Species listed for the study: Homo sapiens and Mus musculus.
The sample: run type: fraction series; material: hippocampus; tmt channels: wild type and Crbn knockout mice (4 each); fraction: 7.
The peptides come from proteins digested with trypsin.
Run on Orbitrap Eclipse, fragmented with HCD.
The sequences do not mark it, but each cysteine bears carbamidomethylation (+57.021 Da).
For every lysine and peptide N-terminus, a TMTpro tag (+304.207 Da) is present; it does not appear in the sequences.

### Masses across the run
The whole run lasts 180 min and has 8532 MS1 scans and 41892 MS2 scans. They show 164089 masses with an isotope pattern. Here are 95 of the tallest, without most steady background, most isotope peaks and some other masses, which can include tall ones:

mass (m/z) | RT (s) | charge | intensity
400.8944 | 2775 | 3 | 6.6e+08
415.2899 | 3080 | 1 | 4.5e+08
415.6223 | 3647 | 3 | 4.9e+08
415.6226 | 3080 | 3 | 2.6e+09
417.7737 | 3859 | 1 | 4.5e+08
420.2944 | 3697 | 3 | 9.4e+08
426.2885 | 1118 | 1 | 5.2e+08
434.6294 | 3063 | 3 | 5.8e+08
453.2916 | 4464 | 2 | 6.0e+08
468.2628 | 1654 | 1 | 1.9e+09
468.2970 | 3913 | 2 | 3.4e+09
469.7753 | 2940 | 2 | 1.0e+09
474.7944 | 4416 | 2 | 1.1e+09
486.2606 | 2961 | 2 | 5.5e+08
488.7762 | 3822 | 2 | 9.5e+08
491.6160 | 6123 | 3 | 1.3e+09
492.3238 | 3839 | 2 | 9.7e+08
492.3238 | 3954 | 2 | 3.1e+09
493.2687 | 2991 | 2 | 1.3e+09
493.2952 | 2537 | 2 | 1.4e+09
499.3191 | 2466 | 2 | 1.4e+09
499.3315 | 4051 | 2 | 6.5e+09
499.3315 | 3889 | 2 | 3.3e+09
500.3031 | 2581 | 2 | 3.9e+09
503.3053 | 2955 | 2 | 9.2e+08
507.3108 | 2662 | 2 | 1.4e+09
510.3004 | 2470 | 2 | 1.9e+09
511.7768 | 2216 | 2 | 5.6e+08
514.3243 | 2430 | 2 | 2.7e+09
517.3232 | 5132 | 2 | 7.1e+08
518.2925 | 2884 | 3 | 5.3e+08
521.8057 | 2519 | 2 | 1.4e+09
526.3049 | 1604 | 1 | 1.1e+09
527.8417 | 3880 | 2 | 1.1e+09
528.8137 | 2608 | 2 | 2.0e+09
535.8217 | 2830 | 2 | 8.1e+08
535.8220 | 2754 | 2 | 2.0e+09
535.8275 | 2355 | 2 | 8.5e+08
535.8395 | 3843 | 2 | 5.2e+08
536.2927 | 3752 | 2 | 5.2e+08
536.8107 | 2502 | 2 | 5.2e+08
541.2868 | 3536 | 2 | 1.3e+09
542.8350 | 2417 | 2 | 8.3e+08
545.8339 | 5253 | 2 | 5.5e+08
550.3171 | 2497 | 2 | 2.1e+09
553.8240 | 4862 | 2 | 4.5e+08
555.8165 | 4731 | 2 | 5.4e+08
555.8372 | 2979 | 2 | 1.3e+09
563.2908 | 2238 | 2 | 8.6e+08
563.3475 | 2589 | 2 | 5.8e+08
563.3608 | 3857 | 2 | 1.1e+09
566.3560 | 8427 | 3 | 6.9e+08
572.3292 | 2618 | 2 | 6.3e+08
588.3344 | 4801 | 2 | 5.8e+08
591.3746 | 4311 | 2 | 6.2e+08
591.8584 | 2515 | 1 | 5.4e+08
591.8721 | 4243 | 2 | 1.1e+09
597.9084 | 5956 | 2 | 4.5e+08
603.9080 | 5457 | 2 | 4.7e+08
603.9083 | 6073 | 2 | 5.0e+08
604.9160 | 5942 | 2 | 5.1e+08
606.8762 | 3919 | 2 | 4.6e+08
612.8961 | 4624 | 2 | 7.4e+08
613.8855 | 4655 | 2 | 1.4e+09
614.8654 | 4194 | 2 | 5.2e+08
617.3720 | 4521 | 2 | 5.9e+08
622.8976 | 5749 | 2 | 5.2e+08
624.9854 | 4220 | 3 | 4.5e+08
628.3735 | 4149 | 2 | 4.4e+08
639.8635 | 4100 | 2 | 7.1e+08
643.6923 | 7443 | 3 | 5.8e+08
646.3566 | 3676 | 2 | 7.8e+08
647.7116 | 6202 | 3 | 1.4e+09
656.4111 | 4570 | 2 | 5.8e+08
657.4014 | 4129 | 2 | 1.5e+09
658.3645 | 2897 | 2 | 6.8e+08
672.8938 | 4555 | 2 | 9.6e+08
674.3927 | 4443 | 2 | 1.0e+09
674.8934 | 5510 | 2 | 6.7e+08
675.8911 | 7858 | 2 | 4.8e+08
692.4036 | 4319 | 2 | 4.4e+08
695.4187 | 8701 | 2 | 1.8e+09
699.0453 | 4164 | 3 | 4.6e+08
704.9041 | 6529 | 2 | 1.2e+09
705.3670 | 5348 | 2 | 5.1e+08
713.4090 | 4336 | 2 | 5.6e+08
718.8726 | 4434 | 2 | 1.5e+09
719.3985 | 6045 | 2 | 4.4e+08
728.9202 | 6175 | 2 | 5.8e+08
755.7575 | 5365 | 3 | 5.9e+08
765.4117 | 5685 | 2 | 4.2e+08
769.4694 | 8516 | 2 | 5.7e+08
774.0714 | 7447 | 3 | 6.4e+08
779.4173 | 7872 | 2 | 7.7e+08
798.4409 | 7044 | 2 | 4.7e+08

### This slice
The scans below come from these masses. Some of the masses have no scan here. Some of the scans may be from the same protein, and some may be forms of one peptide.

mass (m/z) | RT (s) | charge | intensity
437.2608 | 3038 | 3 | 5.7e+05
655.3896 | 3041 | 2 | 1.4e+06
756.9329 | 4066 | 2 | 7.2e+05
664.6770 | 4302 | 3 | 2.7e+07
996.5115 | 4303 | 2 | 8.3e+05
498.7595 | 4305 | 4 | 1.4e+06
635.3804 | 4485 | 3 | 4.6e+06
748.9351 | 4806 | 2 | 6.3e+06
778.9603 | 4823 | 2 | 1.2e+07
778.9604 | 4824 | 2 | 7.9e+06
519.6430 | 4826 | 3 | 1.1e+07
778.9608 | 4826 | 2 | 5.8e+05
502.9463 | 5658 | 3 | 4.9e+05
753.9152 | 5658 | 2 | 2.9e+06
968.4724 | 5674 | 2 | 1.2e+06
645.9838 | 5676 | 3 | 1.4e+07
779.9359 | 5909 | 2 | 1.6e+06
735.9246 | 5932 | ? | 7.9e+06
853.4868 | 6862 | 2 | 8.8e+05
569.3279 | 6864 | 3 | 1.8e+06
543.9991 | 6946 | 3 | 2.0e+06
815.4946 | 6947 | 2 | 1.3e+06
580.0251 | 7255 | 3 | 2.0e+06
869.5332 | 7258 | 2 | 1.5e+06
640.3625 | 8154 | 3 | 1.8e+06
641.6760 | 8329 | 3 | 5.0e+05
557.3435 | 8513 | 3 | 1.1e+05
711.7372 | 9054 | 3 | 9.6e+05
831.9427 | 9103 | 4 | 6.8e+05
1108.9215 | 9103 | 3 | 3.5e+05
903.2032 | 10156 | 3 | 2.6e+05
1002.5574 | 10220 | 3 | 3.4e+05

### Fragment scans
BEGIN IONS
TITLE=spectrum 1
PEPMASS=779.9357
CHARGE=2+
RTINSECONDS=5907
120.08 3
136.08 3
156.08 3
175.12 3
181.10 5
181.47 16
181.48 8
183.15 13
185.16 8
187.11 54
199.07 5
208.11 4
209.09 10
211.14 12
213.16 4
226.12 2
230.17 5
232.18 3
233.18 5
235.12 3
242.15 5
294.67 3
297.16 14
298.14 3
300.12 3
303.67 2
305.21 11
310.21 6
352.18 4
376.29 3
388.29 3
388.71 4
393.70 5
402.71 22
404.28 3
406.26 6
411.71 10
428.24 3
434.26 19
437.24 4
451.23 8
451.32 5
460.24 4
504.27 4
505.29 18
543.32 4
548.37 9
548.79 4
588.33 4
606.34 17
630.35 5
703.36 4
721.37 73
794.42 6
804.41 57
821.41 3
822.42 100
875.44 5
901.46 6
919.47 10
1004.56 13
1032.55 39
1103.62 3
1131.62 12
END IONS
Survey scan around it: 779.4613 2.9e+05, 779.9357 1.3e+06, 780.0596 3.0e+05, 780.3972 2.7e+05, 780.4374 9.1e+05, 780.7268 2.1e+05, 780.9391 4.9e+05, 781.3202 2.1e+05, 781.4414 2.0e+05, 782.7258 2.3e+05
Match: EATDTPIVIQPA
Confidence: 0.99
Source protein: DnaJ homolog subfamily C member 5 (Dnajc5, P60904)
Interpreted peaks: internal PI-CO 183.15; internal IV-CO 185.16; y2 187.11; internal PI 211.14; internal IV 213.16; internal QP 226.12; internal IQ 242.15; y3-H2O 297.16; y3-NH3 298.14; tag ion 305.21; internal PIV 310.21; a1 406.26; b1 434.26; b2 505.29; b3-H2O 588.33; b3 606.34; b4-H2O 703.36; b4 721.37; a5 794.42; b5-H2O 804.41; b5 822.42; b6-H2O 901.46; b6 919.47; a7 1004.56; b7 1032.55; a8 1103.62; b8 1131.62

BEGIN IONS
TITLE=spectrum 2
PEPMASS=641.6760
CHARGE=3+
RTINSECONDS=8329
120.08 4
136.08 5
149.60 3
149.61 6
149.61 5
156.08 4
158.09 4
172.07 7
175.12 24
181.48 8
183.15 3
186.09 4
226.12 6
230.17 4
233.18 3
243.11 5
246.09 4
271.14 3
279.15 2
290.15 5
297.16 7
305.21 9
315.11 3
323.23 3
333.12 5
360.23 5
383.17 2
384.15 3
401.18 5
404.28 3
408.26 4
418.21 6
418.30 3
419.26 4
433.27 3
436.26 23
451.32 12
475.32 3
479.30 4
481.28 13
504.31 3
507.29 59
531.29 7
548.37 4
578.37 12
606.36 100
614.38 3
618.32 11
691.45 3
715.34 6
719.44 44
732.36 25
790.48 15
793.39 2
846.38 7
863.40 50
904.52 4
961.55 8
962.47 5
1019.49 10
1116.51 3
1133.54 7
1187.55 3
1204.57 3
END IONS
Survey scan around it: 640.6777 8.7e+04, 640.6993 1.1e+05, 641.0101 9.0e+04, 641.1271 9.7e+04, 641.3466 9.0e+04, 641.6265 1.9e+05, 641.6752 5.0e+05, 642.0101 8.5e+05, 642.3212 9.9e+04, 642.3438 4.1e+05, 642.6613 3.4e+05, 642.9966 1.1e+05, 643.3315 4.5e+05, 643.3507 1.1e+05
Match: MAVLANGVMNSLQDR
Confidence: 0.99
Source protein: ADP-ribosylation factor GTPase-activating protein 2 (Arfgap2, Q99K28)
Interpreted peaks: y1-NH3 158.09; internal NG 172.07; y1 175.12; internal AN 186.09; internal ANG 243.11; internal MN 246.09; internal NGV 271.14; y2 290.15; tag ion 305.21; internal MNS-H2O 315.11; internal MNS 333.12; y3-NH3 401.18; a1 408.26; y3 418.21; b1 436.26; a2 479.30; b2 507.29; y4 531.29; a3 578.37; b3 606.36; y5 618.32; a4 691.45; y6-NH3 715.34; b4 719.44; y6 732.36; b5 790.48; y7-NH3 846.38; y7 863.40; b6 904.52; b7 961.55; y8 962.47; y9 1019.49; y10-NH3 1116.51; y10 1133.54; y11-NH3 1187.55; y11 1204.57

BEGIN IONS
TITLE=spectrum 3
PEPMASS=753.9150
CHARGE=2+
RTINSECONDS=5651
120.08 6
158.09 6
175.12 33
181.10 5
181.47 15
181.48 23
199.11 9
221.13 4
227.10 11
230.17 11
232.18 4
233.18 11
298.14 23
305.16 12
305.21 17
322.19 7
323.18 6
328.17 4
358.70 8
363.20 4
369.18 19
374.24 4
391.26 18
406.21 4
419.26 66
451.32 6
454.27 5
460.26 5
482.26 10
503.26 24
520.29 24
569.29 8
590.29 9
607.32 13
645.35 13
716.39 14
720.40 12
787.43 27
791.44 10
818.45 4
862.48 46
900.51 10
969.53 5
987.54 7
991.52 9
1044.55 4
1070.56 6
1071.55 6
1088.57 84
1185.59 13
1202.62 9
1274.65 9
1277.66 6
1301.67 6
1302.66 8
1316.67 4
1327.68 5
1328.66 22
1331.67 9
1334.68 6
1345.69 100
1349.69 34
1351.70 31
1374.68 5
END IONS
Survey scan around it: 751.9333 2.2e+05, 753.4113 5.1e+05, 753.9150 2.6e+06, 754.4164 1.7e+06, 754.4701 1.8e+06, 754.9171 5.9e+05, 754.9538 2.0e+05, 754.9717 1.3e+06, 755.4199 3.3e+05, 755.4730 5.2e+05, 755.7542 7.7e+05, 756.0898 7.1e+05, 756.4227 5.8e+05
Match: NPEAALSPTFR
Confidence: 0.99
Source protein: N(6)-adenosine-methyltransferase catalytic subunit METTL3 (Mettl3, Q8C3P7)
Interpreted peaks: F immonium 120.08; y1-NH3 158.09; y1 175.12; internal PT-H2O 181.10; internal PT 199.11; internal PE 227.10; internal PEA 298.14; y2-NH3 305.16; tag ion 305.21; y2 322.19; internal PEAA 369.18; a1 391.26; y3-NH3 406.21; b1 419.26; internal PEAAL 482.26; y4-NH3 503.26; y4 520.29; internal PEAALS 569.29; y5-NH3 590.29; y5 607.32; b3 645.35; b4 716.39; y6 720.40; b5 787.43; y7 791.44; y8 862.48; b6 900.51; b7-H2O 969.53; b7 987.54; y9 991.52; y10-H2O 1070.56; y10-NH3 1071.55; y10 1088.57

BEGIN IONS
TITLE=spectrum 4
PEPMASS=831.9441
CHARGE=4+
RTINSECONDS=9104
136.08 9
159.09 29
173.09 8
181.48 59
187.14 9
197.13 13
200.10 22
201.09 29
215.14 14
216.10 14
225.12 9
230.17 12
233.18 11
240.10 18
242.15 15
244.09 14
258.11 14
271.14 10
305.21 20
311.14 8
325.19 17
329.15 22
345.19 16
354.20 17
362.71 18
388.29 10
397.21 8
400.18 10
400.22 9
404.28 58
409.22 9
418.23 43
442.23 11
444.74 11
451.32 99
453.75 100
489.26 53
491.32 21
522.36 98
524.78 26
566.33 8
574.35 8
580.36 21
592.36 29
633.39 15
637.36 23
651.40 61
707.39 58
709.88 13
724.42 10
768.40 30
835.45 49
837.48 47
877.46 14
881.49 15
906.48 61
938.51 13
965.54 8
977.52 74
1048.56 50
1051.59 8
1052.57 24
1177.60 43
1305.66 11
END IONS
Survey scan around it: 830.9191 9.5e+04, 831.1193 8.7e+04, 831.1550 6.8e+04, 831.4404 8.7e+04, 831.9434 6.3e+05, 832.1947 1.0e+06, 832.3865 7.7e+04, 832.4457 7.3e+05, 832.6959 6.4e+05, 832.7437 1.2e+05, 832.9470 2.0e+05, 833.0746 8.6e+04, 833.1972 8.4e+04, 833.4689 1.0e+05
Match: VSTDQAAAEQLTLAQAELQSQWEAK
Confidence: 0.99
Source protein: FK506-binding protein 15 (Fkbp15, Q6P9Q6)
Interpreted peaks: W immonium 159.09; internal AE-CO 173.09; internal LT-CO 187.14; internal LT-H2O 197.13; internal QA 200.10; internal AE 201.09; internal LT 215.14; internal QS 216.10; internal EQ-H2O 240.10; internal QL 242.15; internal DQ 244.09; internal EQ 258.11; internal QAA 271.14; tag ion 305.21; internal AEQ-H2O 311.14; internal AEQ 329.15; internal AAEQ 400.18; b1 404.28; internal AEQL 442.23; y1 451.32; b2 491.32; y2 522.36; b3-H2O 574.35; b3 592.36; y3-H2O 633.39; y3 651.40; b4 707.39; b5 835.45; y4 837.48; b6 906.48; y5 965.54; b7 977.52; b8 1048.56; y6 1052.57; b9 1177.60; b10 1305.66

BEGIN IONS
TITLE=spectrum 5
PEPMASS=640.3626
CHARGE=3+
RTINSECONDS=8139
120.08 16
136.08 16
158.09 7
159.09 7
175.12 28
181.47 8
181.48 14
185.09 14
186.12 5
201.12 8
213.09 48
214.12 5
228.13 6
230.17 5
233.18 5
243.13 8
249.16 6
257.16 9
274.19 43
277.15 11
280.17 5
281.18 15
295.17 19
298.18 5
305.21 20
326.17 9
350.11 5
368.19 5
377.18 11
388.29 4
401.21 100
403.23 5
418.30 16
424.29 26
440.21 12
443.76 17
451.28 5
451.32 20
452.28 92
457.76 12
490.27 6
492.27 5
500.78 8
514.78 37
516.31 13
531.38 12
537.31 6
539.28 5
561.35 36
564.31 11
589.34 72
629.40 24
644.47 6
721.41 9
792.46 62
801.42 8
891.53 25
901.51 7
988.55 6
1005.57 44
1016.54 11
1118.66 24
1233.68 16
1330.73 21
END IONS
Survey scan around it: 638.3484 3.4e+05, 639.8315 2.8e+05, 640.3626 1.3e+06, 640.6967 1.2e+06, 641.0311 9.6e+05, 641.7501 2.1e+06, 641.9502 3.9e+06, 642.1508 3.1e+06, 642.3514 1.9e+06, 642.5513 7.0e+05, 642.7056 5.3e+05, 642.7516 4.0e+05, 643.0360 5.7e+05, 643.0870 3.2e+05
Match: FHPDINVYIIEVR
Confidence: 0.99
Source protein: Versican core protein (Vcan, Q62059)
Interpreted peaks: F immonium 120.08; Y immonium 136.08; y1-NH3 158.09; y1 175.12; internal PD-CO 185.09; internal NV-CO 186.12; internal PD 213.09; internal NV 214.12; internal IN 228.13; internal IE 243.13; internal YI-CO 249.16; y2-NH3 257.16; y2 274.19; internal YI 277.15; b2 2+ 295.17; tag ion 305.21; internal PDI 326.17; internal NVY 377.18; b4 2+ 401.21; y3 403.23; a1 424.29; internal PDIN 440.21; b1 452.28; b5 2+ 457.76; internal INVY 490.27; b6 2+ 514.78; y4 516.31; internal PDINV 539.28; a2 561.35; b7 2+ 564.31; b2 589.34; y5 629.40; y6 792.46; b4 801.42; y7 891.53; y8-NH3 988.55; y8 1005.57; y9 1118.66; y10 1233.68; y11 1330.73

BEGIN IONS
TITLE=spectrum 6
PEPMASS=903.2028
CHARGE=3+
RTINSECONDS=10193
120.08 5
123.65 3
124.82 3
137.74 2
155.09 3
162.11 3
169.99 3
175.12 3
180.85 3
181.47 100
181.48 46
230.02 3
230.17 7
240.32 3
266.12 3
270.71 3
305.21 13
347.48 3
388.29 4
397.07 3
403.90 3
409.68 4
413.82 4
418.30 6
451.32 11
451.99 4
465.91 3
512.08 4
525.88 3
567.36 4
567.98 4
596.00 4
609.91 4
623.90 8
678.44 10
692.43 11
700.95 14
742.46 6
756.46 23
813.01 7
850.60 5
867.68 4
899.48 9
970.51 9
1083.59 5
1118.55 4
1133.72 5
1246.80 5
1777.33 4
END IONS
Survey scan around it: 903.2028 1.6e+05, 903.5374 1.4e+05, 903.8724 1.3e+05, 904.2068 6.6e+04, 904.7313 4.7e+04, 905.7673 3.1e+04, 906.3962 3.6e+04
Match: LKPEGLHQLLAGFEDK
Confidence: 0.99
Source protein: Inosine triphosphate pyrophosphatase (Itpa, Q9D892)
Interpreted peaks: F immonium 120.08; tag ion 305.21; b1 418.30; y1 451.32; b5 2+ 567.36; b6 2+ 623.90; b7 2+ 692.43; b8 2+ 756.46; b9 2+ 813.01; b2 850.60; y5 899.48; y6 970.51; y7 1083.59; b5 1133.72; b6 1246.80

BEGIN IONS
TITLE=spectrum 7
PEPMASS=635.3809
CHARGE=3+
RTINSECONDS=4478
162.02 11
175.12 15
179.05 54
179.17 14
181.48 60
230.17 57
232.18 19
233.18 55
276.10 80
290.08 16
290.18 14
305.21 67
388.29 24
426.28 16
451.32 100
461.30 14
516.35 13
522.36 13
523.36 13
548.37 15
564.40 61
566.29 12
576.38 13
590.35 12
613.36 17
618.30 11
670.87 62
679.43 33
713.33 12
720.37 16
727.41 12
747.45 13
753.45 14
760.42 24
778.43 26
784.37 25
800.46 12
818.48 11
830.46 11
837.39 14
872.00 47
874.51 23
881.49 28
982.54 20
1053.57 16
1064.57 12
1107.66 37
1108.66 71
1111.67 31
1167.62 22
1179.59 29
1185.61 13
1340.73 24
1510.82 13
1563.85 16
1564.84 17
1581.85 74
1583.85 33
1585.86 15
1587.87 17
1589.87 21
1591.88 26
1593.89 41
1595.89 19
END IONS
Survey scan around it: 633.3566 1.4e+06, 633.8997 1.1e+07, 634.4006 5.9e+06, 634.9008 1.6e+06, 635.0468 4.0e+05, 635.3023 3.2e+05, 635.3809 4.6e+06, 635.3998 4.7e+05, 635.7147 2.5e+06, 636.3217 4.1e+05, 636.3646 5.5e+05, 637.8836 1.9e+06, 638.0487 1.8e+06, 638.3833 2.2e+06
Match: KNATSDDIK
Confidence: 0.99
Source protein: DnaJ homolog subfamily C member 5 (Dnajc5, P60904)
Interpreted peaks: tag ion 305.21; b2 2+ 426.28; y1 451.32; y2 564.40; b6 2+ 613.36; b7 2+ 670.87; y3 679.43; b8 2+ 727.41; y5 881.49; y6 982.54; y7 1053.57; y8 1167.62; b7 1340.73

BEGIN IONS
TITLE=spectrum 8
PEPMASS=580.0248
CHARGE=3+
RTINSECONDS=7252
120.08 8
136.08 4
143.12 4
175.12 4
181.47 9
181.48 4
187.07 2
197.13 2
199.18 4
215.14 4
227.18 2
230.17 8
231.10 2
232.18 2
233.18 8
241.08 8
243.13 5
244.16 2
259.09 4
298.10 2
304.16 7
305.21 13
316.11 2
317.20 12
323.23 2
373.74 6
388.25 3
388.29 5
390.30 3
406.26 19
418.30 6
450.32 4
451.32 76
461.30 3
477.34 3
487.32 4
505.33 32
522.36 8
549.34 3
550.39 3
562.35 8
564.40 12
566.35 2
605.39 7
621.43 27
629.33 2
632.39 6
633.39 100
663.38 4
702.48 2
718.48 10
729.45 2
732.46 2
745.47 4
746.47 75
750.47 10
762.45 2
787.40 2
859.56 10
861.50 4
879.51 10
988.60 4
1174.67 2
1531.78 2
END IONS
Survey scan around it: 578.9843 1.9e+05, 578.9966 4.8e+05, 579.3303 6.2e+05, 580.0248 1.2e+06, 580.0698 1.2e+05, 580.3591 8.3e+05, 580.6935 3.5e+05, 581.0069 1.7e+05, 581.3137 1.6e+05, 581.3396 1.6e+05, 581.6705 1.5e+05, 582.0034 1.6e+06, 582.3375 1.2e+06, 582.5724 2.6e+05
Match: TVQLIEEGIK
Confidence: 0.99
Source protein: Beta-mannosidase (Manba, Q8K2I4)
Interpreted peaks: internal EG 187.07; internal LI-CO 199.18; internal IE-CO 215.14; internal LI 227.18; internal EE-CO 231.10; internal EE-H2O 241.08; internal IE 243.13; internal EE 259.09; internal EEG-H2O 298.10; tag ion 305.21; internal EEG 316.11; b1 406.26; y1 451.32; a2 477.34; b2-H2O 487.32; b2 505.33; y2 564.40; a3 605.39; y3 621.43; b3 633.39; a4 718.48; b4-NH3 729.45; y4-H2O 732.46; b4 746.47; y4 750.47; b5 859.56; y5-H2O 861.50; y5 879.51; b6 988.60; b8 1174.67

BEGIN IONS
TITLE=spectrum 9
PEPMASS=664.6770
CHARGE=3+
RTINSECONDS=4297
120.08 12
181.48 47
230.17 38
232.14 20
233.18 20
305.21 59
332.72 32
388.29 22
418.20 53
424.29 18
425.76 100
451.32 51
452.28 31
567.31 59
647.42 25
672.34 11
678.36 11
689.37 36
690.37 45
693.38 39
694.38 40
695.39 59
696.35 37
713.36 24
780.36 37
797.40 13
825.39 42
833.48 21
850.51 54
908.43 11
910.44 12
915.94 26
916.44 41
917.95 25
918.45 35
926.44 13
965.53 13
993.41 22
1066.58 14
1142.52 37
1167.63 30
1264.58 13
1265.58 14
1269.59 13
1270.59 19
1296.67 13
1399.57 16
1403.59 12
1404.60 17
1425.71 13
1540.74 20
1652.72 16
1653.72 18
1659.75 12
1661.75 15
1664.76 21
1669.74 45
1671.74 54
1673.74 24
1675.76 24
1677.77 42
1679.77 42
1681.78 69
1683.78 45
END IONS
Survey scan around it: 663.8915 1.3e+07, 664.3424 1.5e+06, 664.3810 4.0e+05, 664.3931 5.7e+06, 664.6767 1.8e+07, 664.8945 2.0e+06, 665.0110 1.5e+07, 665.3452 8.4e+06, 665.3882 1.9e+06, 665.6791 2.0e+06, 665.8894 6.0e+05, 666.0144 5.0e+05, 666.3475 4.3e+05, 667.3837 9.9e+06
Match: FDEETTN[Deamidated]GEGRK
Confidence: 0.99
Source protein: Tropomodulin-2 (Tmod2, Q9JKK7)
Interpreted peaks: F immonium 120.08; tag ion 305.21; y3 2+ 332.72; a1 424.29; y5 2+ 425.76; y1 451.32; b1 452.28; b2 567.31; y3-NH3 647.42; b3 696.35; y10 2+ 713.36; a4 797.40; b4 825.39; y5-NH3 833.48; y5 850.51; b5-H2O 908.43; b5 926.44; y6 965.53; y7 1066.58; b7 1142.52; y8 1167.63; y9 1296.67; y10 1425.71; y11 1540.74

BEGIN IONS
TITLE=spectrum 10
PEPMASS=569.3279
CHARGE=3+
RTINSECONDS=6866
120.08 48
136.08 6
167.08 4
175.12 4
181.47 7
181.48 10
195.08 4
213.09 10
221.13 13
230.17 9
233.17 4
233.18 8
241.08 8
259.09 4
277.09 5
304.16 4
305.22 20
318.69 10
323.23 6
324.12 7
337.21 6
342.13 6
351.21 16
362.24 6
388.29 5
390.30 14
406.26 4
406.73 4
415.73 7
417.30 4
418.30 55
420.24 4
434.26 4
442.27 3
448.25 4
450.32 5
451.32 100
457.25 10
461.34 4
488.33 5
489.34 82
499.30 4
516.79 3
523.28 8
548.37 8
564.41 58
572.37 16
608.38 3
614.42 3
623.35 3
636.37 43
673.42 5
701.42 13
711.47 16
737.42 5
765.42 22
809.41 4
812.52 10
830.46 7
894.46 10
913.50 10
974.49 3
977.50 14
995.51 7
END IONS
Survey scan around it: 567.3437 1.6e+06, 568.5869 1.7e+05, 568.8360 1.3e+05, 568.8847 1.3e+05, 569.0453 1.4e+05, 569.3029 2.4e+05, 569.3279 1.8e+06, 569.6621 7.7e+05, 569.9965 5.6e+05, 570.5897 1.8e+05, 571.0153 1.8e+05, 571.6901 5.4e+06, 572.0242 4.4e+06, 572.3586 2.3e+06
Match: LAM[Oxidation]EETFLK
Confidence: 0.99
Source protein: Atlastin-1 (Atl1, Q8BH66)
Interpreted peaks: F immonium 120.08; internal EE-H2O 241.08; internal EE 259.09; internal M[Oxidation]E 277.09; tag ion 305.22; a1 390.30; b1 418.30; y1 451.32; a2 461.34; b2 489.34; y2 564.41; b3-CH4SO 572.37; a3 608.38; b3 636.37; b4-CH4SO 701.42; y3 711.47; a4 737.42; b4 765.42; y4 812.52; b5-CH4SO 830.46; b5 894.46; b6-H2O 977.50; b6 995.51

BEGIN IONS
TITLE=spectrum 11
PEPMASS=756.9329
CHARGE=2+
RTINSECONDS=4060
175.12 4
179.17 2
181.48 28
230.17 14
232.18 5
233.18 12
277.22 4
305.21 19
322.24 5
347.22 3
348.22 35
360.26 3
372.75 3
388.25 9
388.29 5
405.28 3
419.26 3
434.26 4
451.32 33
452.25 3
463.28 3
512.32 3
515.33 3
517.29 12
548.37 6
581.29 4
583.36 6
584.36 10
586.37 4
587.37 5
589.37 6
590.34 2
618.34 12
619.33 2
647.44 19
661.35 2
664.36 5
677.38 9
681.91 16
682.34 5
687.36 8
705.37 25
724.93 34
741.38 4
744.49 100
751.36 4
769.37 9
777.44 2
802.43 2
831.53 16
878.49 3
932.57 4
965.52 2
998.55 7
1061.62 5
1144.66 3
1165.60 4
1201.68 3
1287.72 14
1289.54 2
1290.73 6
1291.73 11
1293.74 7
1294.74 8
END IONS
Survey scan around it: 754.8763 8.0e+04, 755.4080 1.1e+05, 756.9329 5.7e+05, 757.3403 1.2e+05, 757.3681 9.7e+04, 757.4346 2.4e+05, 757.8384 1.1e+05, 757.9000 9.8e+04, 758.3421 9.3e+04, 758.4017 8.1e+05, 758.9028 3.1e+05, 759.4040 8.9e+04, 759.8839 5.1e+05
Match: M[Oxidation]ETSPPVK
Confidence: 0.99
Source protein: Versican core protein (Vcan, Q62059)
Interpreted peaks: tag ion 305.21; y4 2+ 372.75; y1 451.32; b1 452.25; b2-CH4SO 517.29; b2 581.29; b3-CH4SO 618.34; y3 647.44; b3 682.34; b4-CH4SO 705.37; precursor-CH4SO 2+ 724.93; a4 741.38; y4 744.49; b4-H2O 751.36; b4 769.37; b5-CH4SO 802.43; y5 831.53; y6 932.57; b7-CH4SO 998.55; y7 1061.62

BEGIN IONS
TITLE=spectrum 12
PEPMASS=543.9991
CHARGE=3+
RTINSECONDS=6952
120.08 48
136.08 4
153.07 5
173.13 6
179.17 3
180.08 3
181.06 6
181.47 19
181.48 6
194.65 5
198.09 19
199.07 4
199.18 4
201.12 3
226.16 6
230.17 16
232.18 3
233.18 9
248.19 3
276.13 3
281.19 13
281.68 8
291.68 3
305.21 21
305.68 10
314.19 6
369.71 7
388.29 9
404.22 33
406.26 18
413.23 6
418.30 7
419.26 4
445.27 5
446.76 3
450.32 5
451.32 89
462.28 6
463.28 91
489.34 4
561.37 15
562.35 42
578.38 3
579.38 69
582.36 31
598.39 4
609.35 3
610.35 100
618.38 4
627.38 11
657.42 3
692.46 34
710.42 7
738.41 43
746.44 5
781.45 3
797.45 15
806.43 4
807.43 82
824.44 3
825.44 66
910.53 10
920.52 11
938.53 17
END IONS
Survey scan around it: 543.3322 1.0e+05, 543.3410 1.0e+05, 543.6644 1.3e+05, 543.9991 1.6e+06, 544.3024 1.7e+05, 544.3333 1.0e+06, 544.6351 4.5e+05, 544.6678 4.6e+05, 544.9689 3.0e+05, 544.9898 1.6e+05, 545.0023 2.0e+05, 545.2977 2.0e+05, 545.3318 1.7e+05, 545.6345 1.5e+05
Match: TGFQSLIQK
Confidence: 0.99
Source protein: Myotubularin-related protein 10 (Mtmr10, Q7TPM9) (or a close relative)
Interpreted peaks: F immonium 120.08; internal SL-CO 173.13; internal SL 201.12; y1 2+ 226.16; internal FQ 276.13; y2-NH3 2+ 281.68; tag ion 305.21; b1 406.26; b2-H2O 445.27; y1 451.32; b2 463.28; y2-H2O 561.37; y2-NH3 562.35; y2 579.38; a3 582.36; b3 610.35; y3 692.46; a4 710.42; b4 738.41; a5 797.45; b5-H2O 807.43; b5 825.44; a6 910.53; b6-H2O 920.52; b6 938.53

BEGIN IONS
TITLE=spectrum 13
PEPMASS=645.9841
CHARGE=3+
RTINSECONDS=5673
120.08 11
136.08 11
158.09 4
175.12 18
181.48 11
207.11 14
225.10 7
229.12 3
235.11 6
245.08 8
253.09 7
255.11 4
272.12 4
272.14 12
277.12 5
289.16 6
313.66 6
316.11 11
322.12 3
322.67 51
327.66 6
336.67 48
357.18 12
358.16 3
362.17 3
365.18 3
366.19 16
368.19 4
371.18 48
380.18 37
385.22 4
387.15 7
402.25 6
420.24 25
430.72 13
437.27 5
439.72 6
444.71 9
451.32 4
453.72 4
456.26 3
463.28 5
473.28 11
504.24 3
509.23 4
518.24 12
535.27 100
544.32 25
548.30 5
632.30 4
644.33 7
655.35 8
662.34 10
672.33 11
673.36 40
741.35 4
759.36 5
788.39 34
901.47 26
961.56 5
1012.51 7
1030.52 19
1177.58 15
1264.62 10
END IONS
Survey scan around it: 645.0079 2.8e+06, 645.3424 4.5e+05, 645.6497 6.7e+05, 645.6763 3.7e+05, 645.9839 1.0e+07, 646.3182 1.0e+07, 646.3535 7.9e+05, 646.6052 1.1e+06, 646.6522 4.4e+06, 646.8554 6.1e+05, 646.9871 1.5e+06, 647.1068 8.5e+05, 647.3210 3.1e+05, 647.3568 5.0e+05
Match: DDHSFELDEAALNR
Confidence: 0.99
Source protein: Atlastin-1 (Atl1, Q8BH66)
Interpreted peaks: F immonium 120.08; y1-NH3 158.09; y1 175.12; internal SF-CO 207.11; internal HS 225.10; internal LD 229.12; internal SF 235.11; internal DE 245.08; internal DH 253.09; internal EAA 272.12; y2-NH3 272.14; internal FE 277.12; y2 289.16; internal DEA 316.11; b3-H2O 2+ 327.66; b3 2+ 336.67; internal ELD 358.16; b4-H2O 2+ 371.18; b4 2+ 380.18; y3-NH3 385.22; internal DEAA 387.15; y3 402.25; b1 420.24; b5-H2O 2+ 444.71; b5 2+ 453.72; y4-NH3 456.26; y4 473.28; b6-H2O 2+ 509.23; b6 2+ 518.24; b2 535.27; y5 544.32; b8 2+ 632.30; a3 644.33; y6-H2O 655.35; b3 672.33; y6 673.36; b4-H2O 741.35; b4 759.36; y7 788.39; y8 901.47; y9-H2O 1012.51; y9 1030.52; y10 1177.58; y11 1264.62

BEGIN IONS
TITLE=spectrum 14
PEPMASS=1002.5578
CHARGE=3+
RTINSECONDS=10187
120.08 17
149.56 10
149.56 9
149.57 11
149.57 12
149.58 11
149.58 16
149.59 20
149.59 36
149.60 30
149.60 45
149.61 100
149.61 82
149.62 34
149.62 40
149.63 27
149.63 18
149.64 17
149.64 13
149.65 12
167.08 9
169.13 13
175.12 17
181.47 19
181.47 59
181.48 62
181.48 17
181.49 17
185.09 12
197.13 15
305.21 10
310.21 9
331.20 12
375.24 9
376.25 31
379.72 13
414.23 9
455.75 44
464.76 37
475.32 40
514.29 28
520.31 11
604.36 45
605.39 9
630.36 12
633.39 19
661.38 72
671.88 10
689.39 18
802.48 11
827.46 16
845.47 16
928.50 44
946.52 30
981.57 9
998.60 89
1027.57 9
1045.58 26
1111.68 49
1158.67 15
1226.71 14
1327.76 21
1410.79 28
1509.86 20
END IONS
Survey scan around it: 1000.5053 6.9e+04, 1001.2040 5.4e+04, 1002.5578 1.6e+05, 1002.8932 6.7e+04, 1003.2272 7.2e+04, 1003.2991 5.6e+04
Match: AVEGPSTVLTTAVM[Oxidation]TDLPVISNILSR as its M+1 isotope
Confidence: 0.99
Source protein: Protein MON2 homolog (Mon2, Q80TL7)
Interpreted peaks: y1 175.12; tag ion 305.21; internal LPV 310.21; y3 375.24; b1 376.25; internal VISN 414.23; b2 475.32; b3 604.36; a4 633.39; b4 661.38; y6 689.39; y7 802.48; b6-H2O 827.46; b6 845.47; b7-H2O 928.50; b7 946.52; y9-NH3 981.57; y9 998.60; b8-H2O 1027.57; b8 1045.58; y10 1111.68; b9 1158.67; y11 1226.71; y12 1327.76; y13-CH4SO 1410.79; y14-CH4SO 1509.86

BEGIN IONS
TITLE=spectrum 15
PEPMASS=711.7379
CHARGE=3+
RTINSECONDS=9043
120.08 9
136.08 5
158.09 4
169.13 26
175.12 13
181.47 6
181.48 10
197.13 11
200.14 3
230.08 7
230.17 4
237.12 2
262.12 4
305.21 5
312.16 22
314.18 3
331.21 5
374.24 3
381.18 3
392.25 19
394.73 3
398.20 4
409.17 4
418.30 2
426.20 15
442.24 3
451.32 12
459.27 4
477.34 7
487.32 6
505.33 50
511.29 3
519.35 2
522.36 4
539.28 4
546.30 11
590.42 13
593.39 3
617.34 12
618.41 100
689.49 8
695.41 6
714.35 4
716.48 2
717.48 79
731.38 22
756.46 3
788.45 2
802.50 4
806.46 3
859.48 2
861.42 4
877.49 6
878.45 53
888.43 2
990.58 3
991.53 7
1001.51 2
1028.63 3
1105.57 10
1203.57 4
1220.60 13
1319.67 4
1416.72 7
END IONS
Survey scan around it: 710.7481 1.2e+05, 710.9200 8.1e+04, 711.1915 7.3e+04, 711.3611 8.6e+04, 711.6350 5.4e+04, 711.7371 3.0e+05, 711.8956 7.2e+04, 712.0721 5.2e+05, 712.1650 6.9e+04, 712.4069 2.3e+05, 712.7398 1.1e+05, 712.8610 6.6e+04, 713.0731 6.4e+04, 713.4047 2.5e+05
Match: SLLVPVDNIFNASQGVR
Confidence: 0.99
Source protein: E3 ubiquitin-protein ligase MYCBP2 (Mycbp2, Q7TPH6)
Interpreted peaks: F immonium 120.08; y1-NH3 158.09; internal VP-CO 169.13; y1 175.12; internal VP 197.13; internal DN 230.08; internal FN 262.12; tag ion 305.21; internal PVD 312.16; y3-NH3 314.18; y3 331.21; b1 392.25; internal PVDN 426.20; y4-NH3 442.24; y4 459.27; a2 477.34; b2-H2O 487.32; b2 505.33; internal PVDNI 539.28; y5 546.30; a3 590.42; y6 617.34; b3 618.41; a4 689.49; y7-NH3 714.35; b4 717.48; y7 731.38; y8-NH3 861.42; y8 878.45; y9 991.53; b7 1028.63; y10 1105.57; y11-NH3 1203.57; y11 1220.60; y12 1319.67; y13 1416.72

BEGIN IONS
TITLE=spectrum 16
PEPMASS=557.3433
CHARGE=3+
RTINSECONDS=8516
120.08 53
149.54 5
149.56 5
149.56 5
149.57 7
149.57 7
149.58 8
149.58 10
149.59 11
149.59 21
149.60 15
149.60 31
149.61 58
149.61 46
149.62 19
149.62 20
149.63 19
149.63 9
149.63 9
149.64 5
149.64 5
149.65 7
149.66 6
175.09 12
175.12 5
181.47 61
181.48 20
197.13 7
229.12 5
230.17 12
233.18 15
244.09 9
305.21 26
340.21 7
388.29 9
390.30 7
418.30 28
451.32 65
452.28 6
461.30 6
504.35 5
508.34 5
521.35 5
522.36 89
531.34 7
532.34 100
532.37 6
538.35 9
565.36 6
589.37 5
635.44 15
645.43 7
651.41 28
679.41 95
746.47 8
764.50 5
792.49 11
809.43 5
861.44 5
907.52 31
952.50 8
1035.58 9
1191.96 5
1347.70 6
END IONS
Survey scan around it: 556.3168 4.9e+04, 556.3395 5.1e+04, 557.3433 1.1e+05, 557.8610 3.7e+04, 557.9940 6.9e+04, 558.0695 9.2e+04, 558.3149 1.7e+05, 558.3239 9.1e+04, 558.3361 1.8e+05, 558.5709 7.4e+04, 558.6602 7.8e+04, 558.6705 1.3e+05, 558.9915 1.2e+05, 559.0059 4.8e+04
Match: LNFLDQIAK
Confidence: 0.99
Source protein: Lysine-specific demethylase 5B (Kdm5b, Q80Y84)
Interpreted peaks: F immonium 120.08; internal LD 229.12; internal DQ 244.09; tag ion 305.21; a1 390.30; b1 418.30; y1 451.32; a2 504.35; y2 522.36; b2 532.34; y3 635.44; a3 651.41; b3 679.41; y4-NH3 746.47; a4 764.50; b4 792.49; b5 907.52; b6 1035.58

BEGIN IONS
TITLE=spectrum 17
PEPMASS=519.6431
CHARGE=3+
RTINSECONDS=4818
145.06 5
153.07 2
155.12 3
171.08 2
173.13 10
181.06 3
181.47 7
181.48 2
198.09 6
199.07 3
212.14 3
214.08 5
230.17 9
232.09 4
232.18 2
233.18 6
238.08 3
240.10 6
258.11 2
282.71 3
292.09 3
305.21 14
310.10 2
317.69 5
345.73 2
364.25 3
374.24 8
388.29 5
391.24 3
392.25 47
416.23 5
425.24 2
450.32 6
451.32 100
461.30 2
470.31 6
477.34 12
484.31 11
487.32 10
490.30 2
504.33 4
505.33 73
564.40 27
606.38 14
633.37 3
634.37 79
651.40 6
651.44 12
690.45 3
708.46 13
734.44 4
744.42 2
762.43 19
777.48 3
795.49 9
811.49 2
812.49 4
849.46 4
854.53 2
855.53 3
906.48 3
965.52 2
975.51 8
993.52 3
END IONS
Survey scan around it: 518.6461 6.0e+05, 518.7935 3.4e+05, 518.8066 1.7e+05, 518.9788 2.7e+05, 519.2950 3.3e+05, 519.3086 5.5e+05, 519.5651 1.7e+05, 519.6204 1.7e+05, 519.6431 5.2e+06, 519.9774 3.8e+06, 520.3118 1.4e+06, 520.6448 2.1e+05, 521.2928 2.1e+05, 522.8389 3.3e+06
Match: SLEQSGSLK
Confidence: 0.99
Source protein: Lambda-crystallin homolog (Cryl1, Q99KP3)
Interpreted peaks: internal SG 145.06; internal SGS-H2O 214.08; internal SGS 232.09; internal EQ-H2O 240.10; internal EQ 258.11; y2 2+ 282.71; tag ion 305.21; y4-H2O 2+ 345.73; a1 364.25; b1 392.25; y1 451.32; a2 477.34; b2-H2O 487.32; b2 505.33; y2 564.40; a3 606.38; b3 634.37; y3 651.44; y4-H2O 690.45; y4 708.46; a4 734.44; b4-H2O 744.42; b4 762.43; y5-H2O 777.48; y5 795.49; b5 849.46; b6 906.48; a7 965.52; b7-H2O 975.51; b7 993.52

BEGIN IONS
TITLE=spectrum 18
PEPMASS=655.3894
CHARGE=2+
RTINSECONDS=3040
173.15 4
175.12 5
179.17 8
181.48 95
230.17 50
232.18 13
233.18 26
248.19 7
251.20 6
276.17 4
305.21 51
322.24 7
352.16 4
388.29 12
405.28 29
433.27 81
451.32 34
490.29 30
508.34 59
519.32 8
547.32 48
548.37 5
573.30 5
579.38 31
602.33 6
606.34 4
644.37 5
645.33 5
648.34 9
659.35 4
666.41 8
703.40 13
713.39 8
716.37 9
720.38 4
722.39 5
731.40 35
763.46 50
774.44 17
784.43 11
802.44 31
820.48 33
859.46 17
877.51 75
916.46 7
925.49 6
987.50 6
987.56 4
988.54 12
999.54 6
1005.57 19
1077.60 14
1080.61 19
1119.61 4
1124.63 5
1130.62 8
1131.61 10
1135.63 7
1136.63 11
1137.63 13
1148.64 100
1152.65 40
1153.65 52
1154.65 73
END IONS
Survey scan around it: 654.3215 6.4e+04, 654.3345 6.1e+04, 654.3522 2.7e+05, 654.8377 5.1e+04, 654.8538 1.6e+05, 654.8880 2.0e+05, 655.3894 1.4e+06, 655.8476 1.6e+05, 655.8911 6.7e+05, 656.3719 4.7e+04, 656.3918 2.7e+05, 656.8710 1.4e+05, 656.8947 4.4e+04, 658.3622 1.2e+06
Match: QGGPSAGK
Confidence: 0.99
Source protein: E3 ubiquitin-protein ligase MYCBP2 (Mycbp2, Q7TPH6)
Interpreted peaks: tag ion 305.21; a1 405.28; b1 433.27; y1 451.32; b2 490.29; y2 508.34; a3 519.32; b3 547.32; y3 579.38; b4 644.37; y4 666.41; a5 703.40; b5-H2O 713.39; b5 731.40; y5 763.46; a6 774.44; b6-H2O 784.43; b6 802.44; y6 820.48; b7 859.46; y7 877.51

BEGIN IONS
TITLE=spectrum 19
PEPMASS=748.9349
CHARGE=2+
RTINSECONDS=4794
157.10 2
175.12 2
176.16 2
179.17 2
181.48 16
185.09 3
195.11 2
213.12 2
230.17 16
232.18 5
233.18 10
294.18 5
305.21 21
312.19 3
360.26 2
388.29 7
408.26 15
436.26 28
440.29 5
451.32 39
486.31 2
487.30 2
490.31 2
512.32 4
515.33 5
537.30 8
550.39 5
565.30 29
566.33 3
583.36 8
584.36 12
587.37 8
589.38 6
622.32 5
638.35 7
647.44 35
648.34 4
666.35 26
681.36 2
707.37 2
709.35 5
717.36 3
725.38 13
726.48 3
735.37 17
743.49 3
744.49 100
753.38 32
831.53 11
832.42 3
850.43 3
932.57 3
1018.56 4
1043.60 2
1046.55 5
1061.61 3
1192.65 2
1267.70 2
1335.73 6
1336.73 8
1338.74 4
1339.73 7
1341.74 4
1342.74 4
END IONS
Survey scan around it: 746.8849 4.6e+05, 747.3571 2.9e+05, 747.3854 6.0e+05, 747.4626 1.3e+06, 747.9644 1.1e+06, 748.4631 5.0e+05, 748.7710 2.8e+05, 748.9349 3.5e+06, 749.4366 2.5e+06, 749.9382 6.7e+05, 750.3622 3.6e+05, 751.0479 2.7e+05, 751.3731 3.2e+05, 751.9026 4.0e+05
Relative to scan 11, the neutral mass is about 16.00 Da lighter. Recurring here: scan 11's y1, y3, y4, y5, y6 and y7. Shifted by that mass: that scan's b1 to 436.26, b2 to 565.30, b3 to 666.35, b4 to 753.38.
Match: METSPPVK
Confidence: 0.99
Source protein: Versican core protein (Vcan, Q62059)
Interpreted peaks: internal SP-CO 157.10; internal SP 185.09; internal PP 195.11; internal PPV 294.18; tag ion 305.21; a1 408.26; b1 436.26; y1 451.32; a2 537.30; y2 550.39; b2 565.30; a3 638.35; y3 647.44; b3-H2O 648.34; b3 666.35; a4 725.38; y4-H2O 726.48; b4-H2O 735.37; y4 744.49; b4 753.38; y5 831.53; b5-H2O 832.42; b5 850.43; y6 932.57; a7 1018.56; y7-H2O 1043.60; b7 1046.55; y7 1061.61

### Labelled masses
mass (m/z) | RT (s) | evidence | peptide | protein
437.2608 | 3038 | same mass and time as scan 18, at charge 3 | QGGPSAGK | Mycbp2
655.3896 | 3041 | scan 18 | QGGPSAGK | Mycbp2
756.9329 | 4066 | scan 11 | M[Oxidation]ETSPPVK | Vcan
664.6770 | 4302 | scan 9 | FDEETTN[Deamidated]GEGRK | Tmod2
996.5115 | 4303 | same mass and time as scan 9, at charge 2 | FDEETTN[Deamidated]GEGRK | Tmod2
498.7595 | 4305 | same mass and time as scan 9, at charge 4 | FDEETTN[Deamidated]GEGRK | Tmod2
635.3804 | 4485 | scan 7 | KNATSDDIK | Dnajc5
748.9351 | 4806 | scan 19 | METSPPVK | Vcan
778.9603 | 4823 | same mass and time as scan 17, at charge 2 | SLEQSGSLK | Cryl1
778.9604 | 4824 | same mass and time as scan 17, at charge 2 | SLEQSGSLK | Cryl1
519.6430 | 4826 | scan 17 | SLEQSGSLK | Cryl1
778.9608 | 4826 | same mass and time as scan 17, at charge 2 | SLEQSGSLK | Cryl1
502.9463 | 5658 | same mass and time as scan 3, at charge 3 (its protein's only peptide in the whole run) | NPEAALSPTFR | Mettl3 (rests on one peptide)
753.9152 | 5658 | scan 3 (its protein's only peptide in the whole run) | NPEAALSPTFR | Mettl3 (rests on one peptide)
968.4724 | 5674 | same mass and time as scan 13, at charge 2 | DDHSFELDEAALNR | Atl1
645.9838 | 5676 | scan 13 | DDHSFELDEAALNR | Atl1
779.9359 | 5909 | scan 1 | EATDTPIVIQPA | Dnajc5
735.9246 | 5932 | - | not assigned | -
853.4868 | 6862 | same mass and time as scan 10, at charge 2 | LAM[Oxidation]EETFLK | Atl1
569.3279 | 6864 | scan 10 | LAM[Oxidation]EETFLK | Atl1
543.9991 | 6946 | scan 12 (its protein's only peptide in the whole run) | TGFQSLIQK | Mtmr10 (or a close relative) (rests on one peptide)
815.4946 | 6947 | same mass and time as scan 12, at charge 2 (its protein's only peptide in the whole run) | TGFQSLIQK | Mtmr10 (or a close relative) (rests on one peptide)
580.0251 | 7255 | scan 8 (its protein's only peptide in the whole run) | TVQLIEEGIK | Manba (rests on one peptide)
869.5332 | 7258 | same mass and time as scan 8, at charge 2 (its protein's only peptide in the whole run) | TVQLIEEGIK | Manba (rests on one peptide)
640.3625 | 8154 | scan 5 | FHPDINVYIIEVR | Vcan
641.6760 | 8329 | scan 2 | MAVLANGVMNSLQDR | Arfgap2
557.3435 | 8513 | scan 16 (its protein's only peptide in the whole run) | LNFLDQIAK | Kdm5b (rests on one peptide)
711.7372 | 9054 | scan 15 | SLLVPVDNIFNASQGVR | Mycbp2
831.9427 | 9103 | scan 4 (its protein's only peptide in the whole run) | VSTDQAAAEQLTLAQAELQSQWEAK | Fkbp15 (rests on one peptide)
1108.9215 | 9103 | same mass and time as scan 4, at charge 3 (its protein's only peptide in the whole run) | VSTDQAAAEQLTLAQAELQSQWEAK | Fkbp15 (rests on one peptide)
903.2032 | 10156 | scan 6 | LKPEGLHQLLAGFEDK | Itpa
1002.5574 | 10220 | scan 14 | AVEGPSTVLTTAVM[Oxidation]TDLPVISNILSR as its M+1 isotope | Mon2

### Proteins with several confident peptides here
- Scans 1 and 7: 2 peptides of DnaJ homolog subfamily C member 5 (Dnajc5, P60904). These scans cover residues 24-32 and 165-176 of its 198 residues.
- Scans 5, 11 and 19: 2 peptides of Versican core protein (Vcan, Q62059). These scans cover residues 26-33 and 1291-1303 of its 3357 residues.
- Scans 10 and 13: 2 peptides of Atlastin-1 (Atl1, Q8BH66). These scans cover residues 42-55 and 199-207 of its 558 residues.
- Scans 15 and 18: 2 peptides of E3 ubiquitin-protein ligase MYCBP2 (Mycbp2, Q7TPH6). These scans cover residues 563-570 and 2542-2558 of its 4749 residues.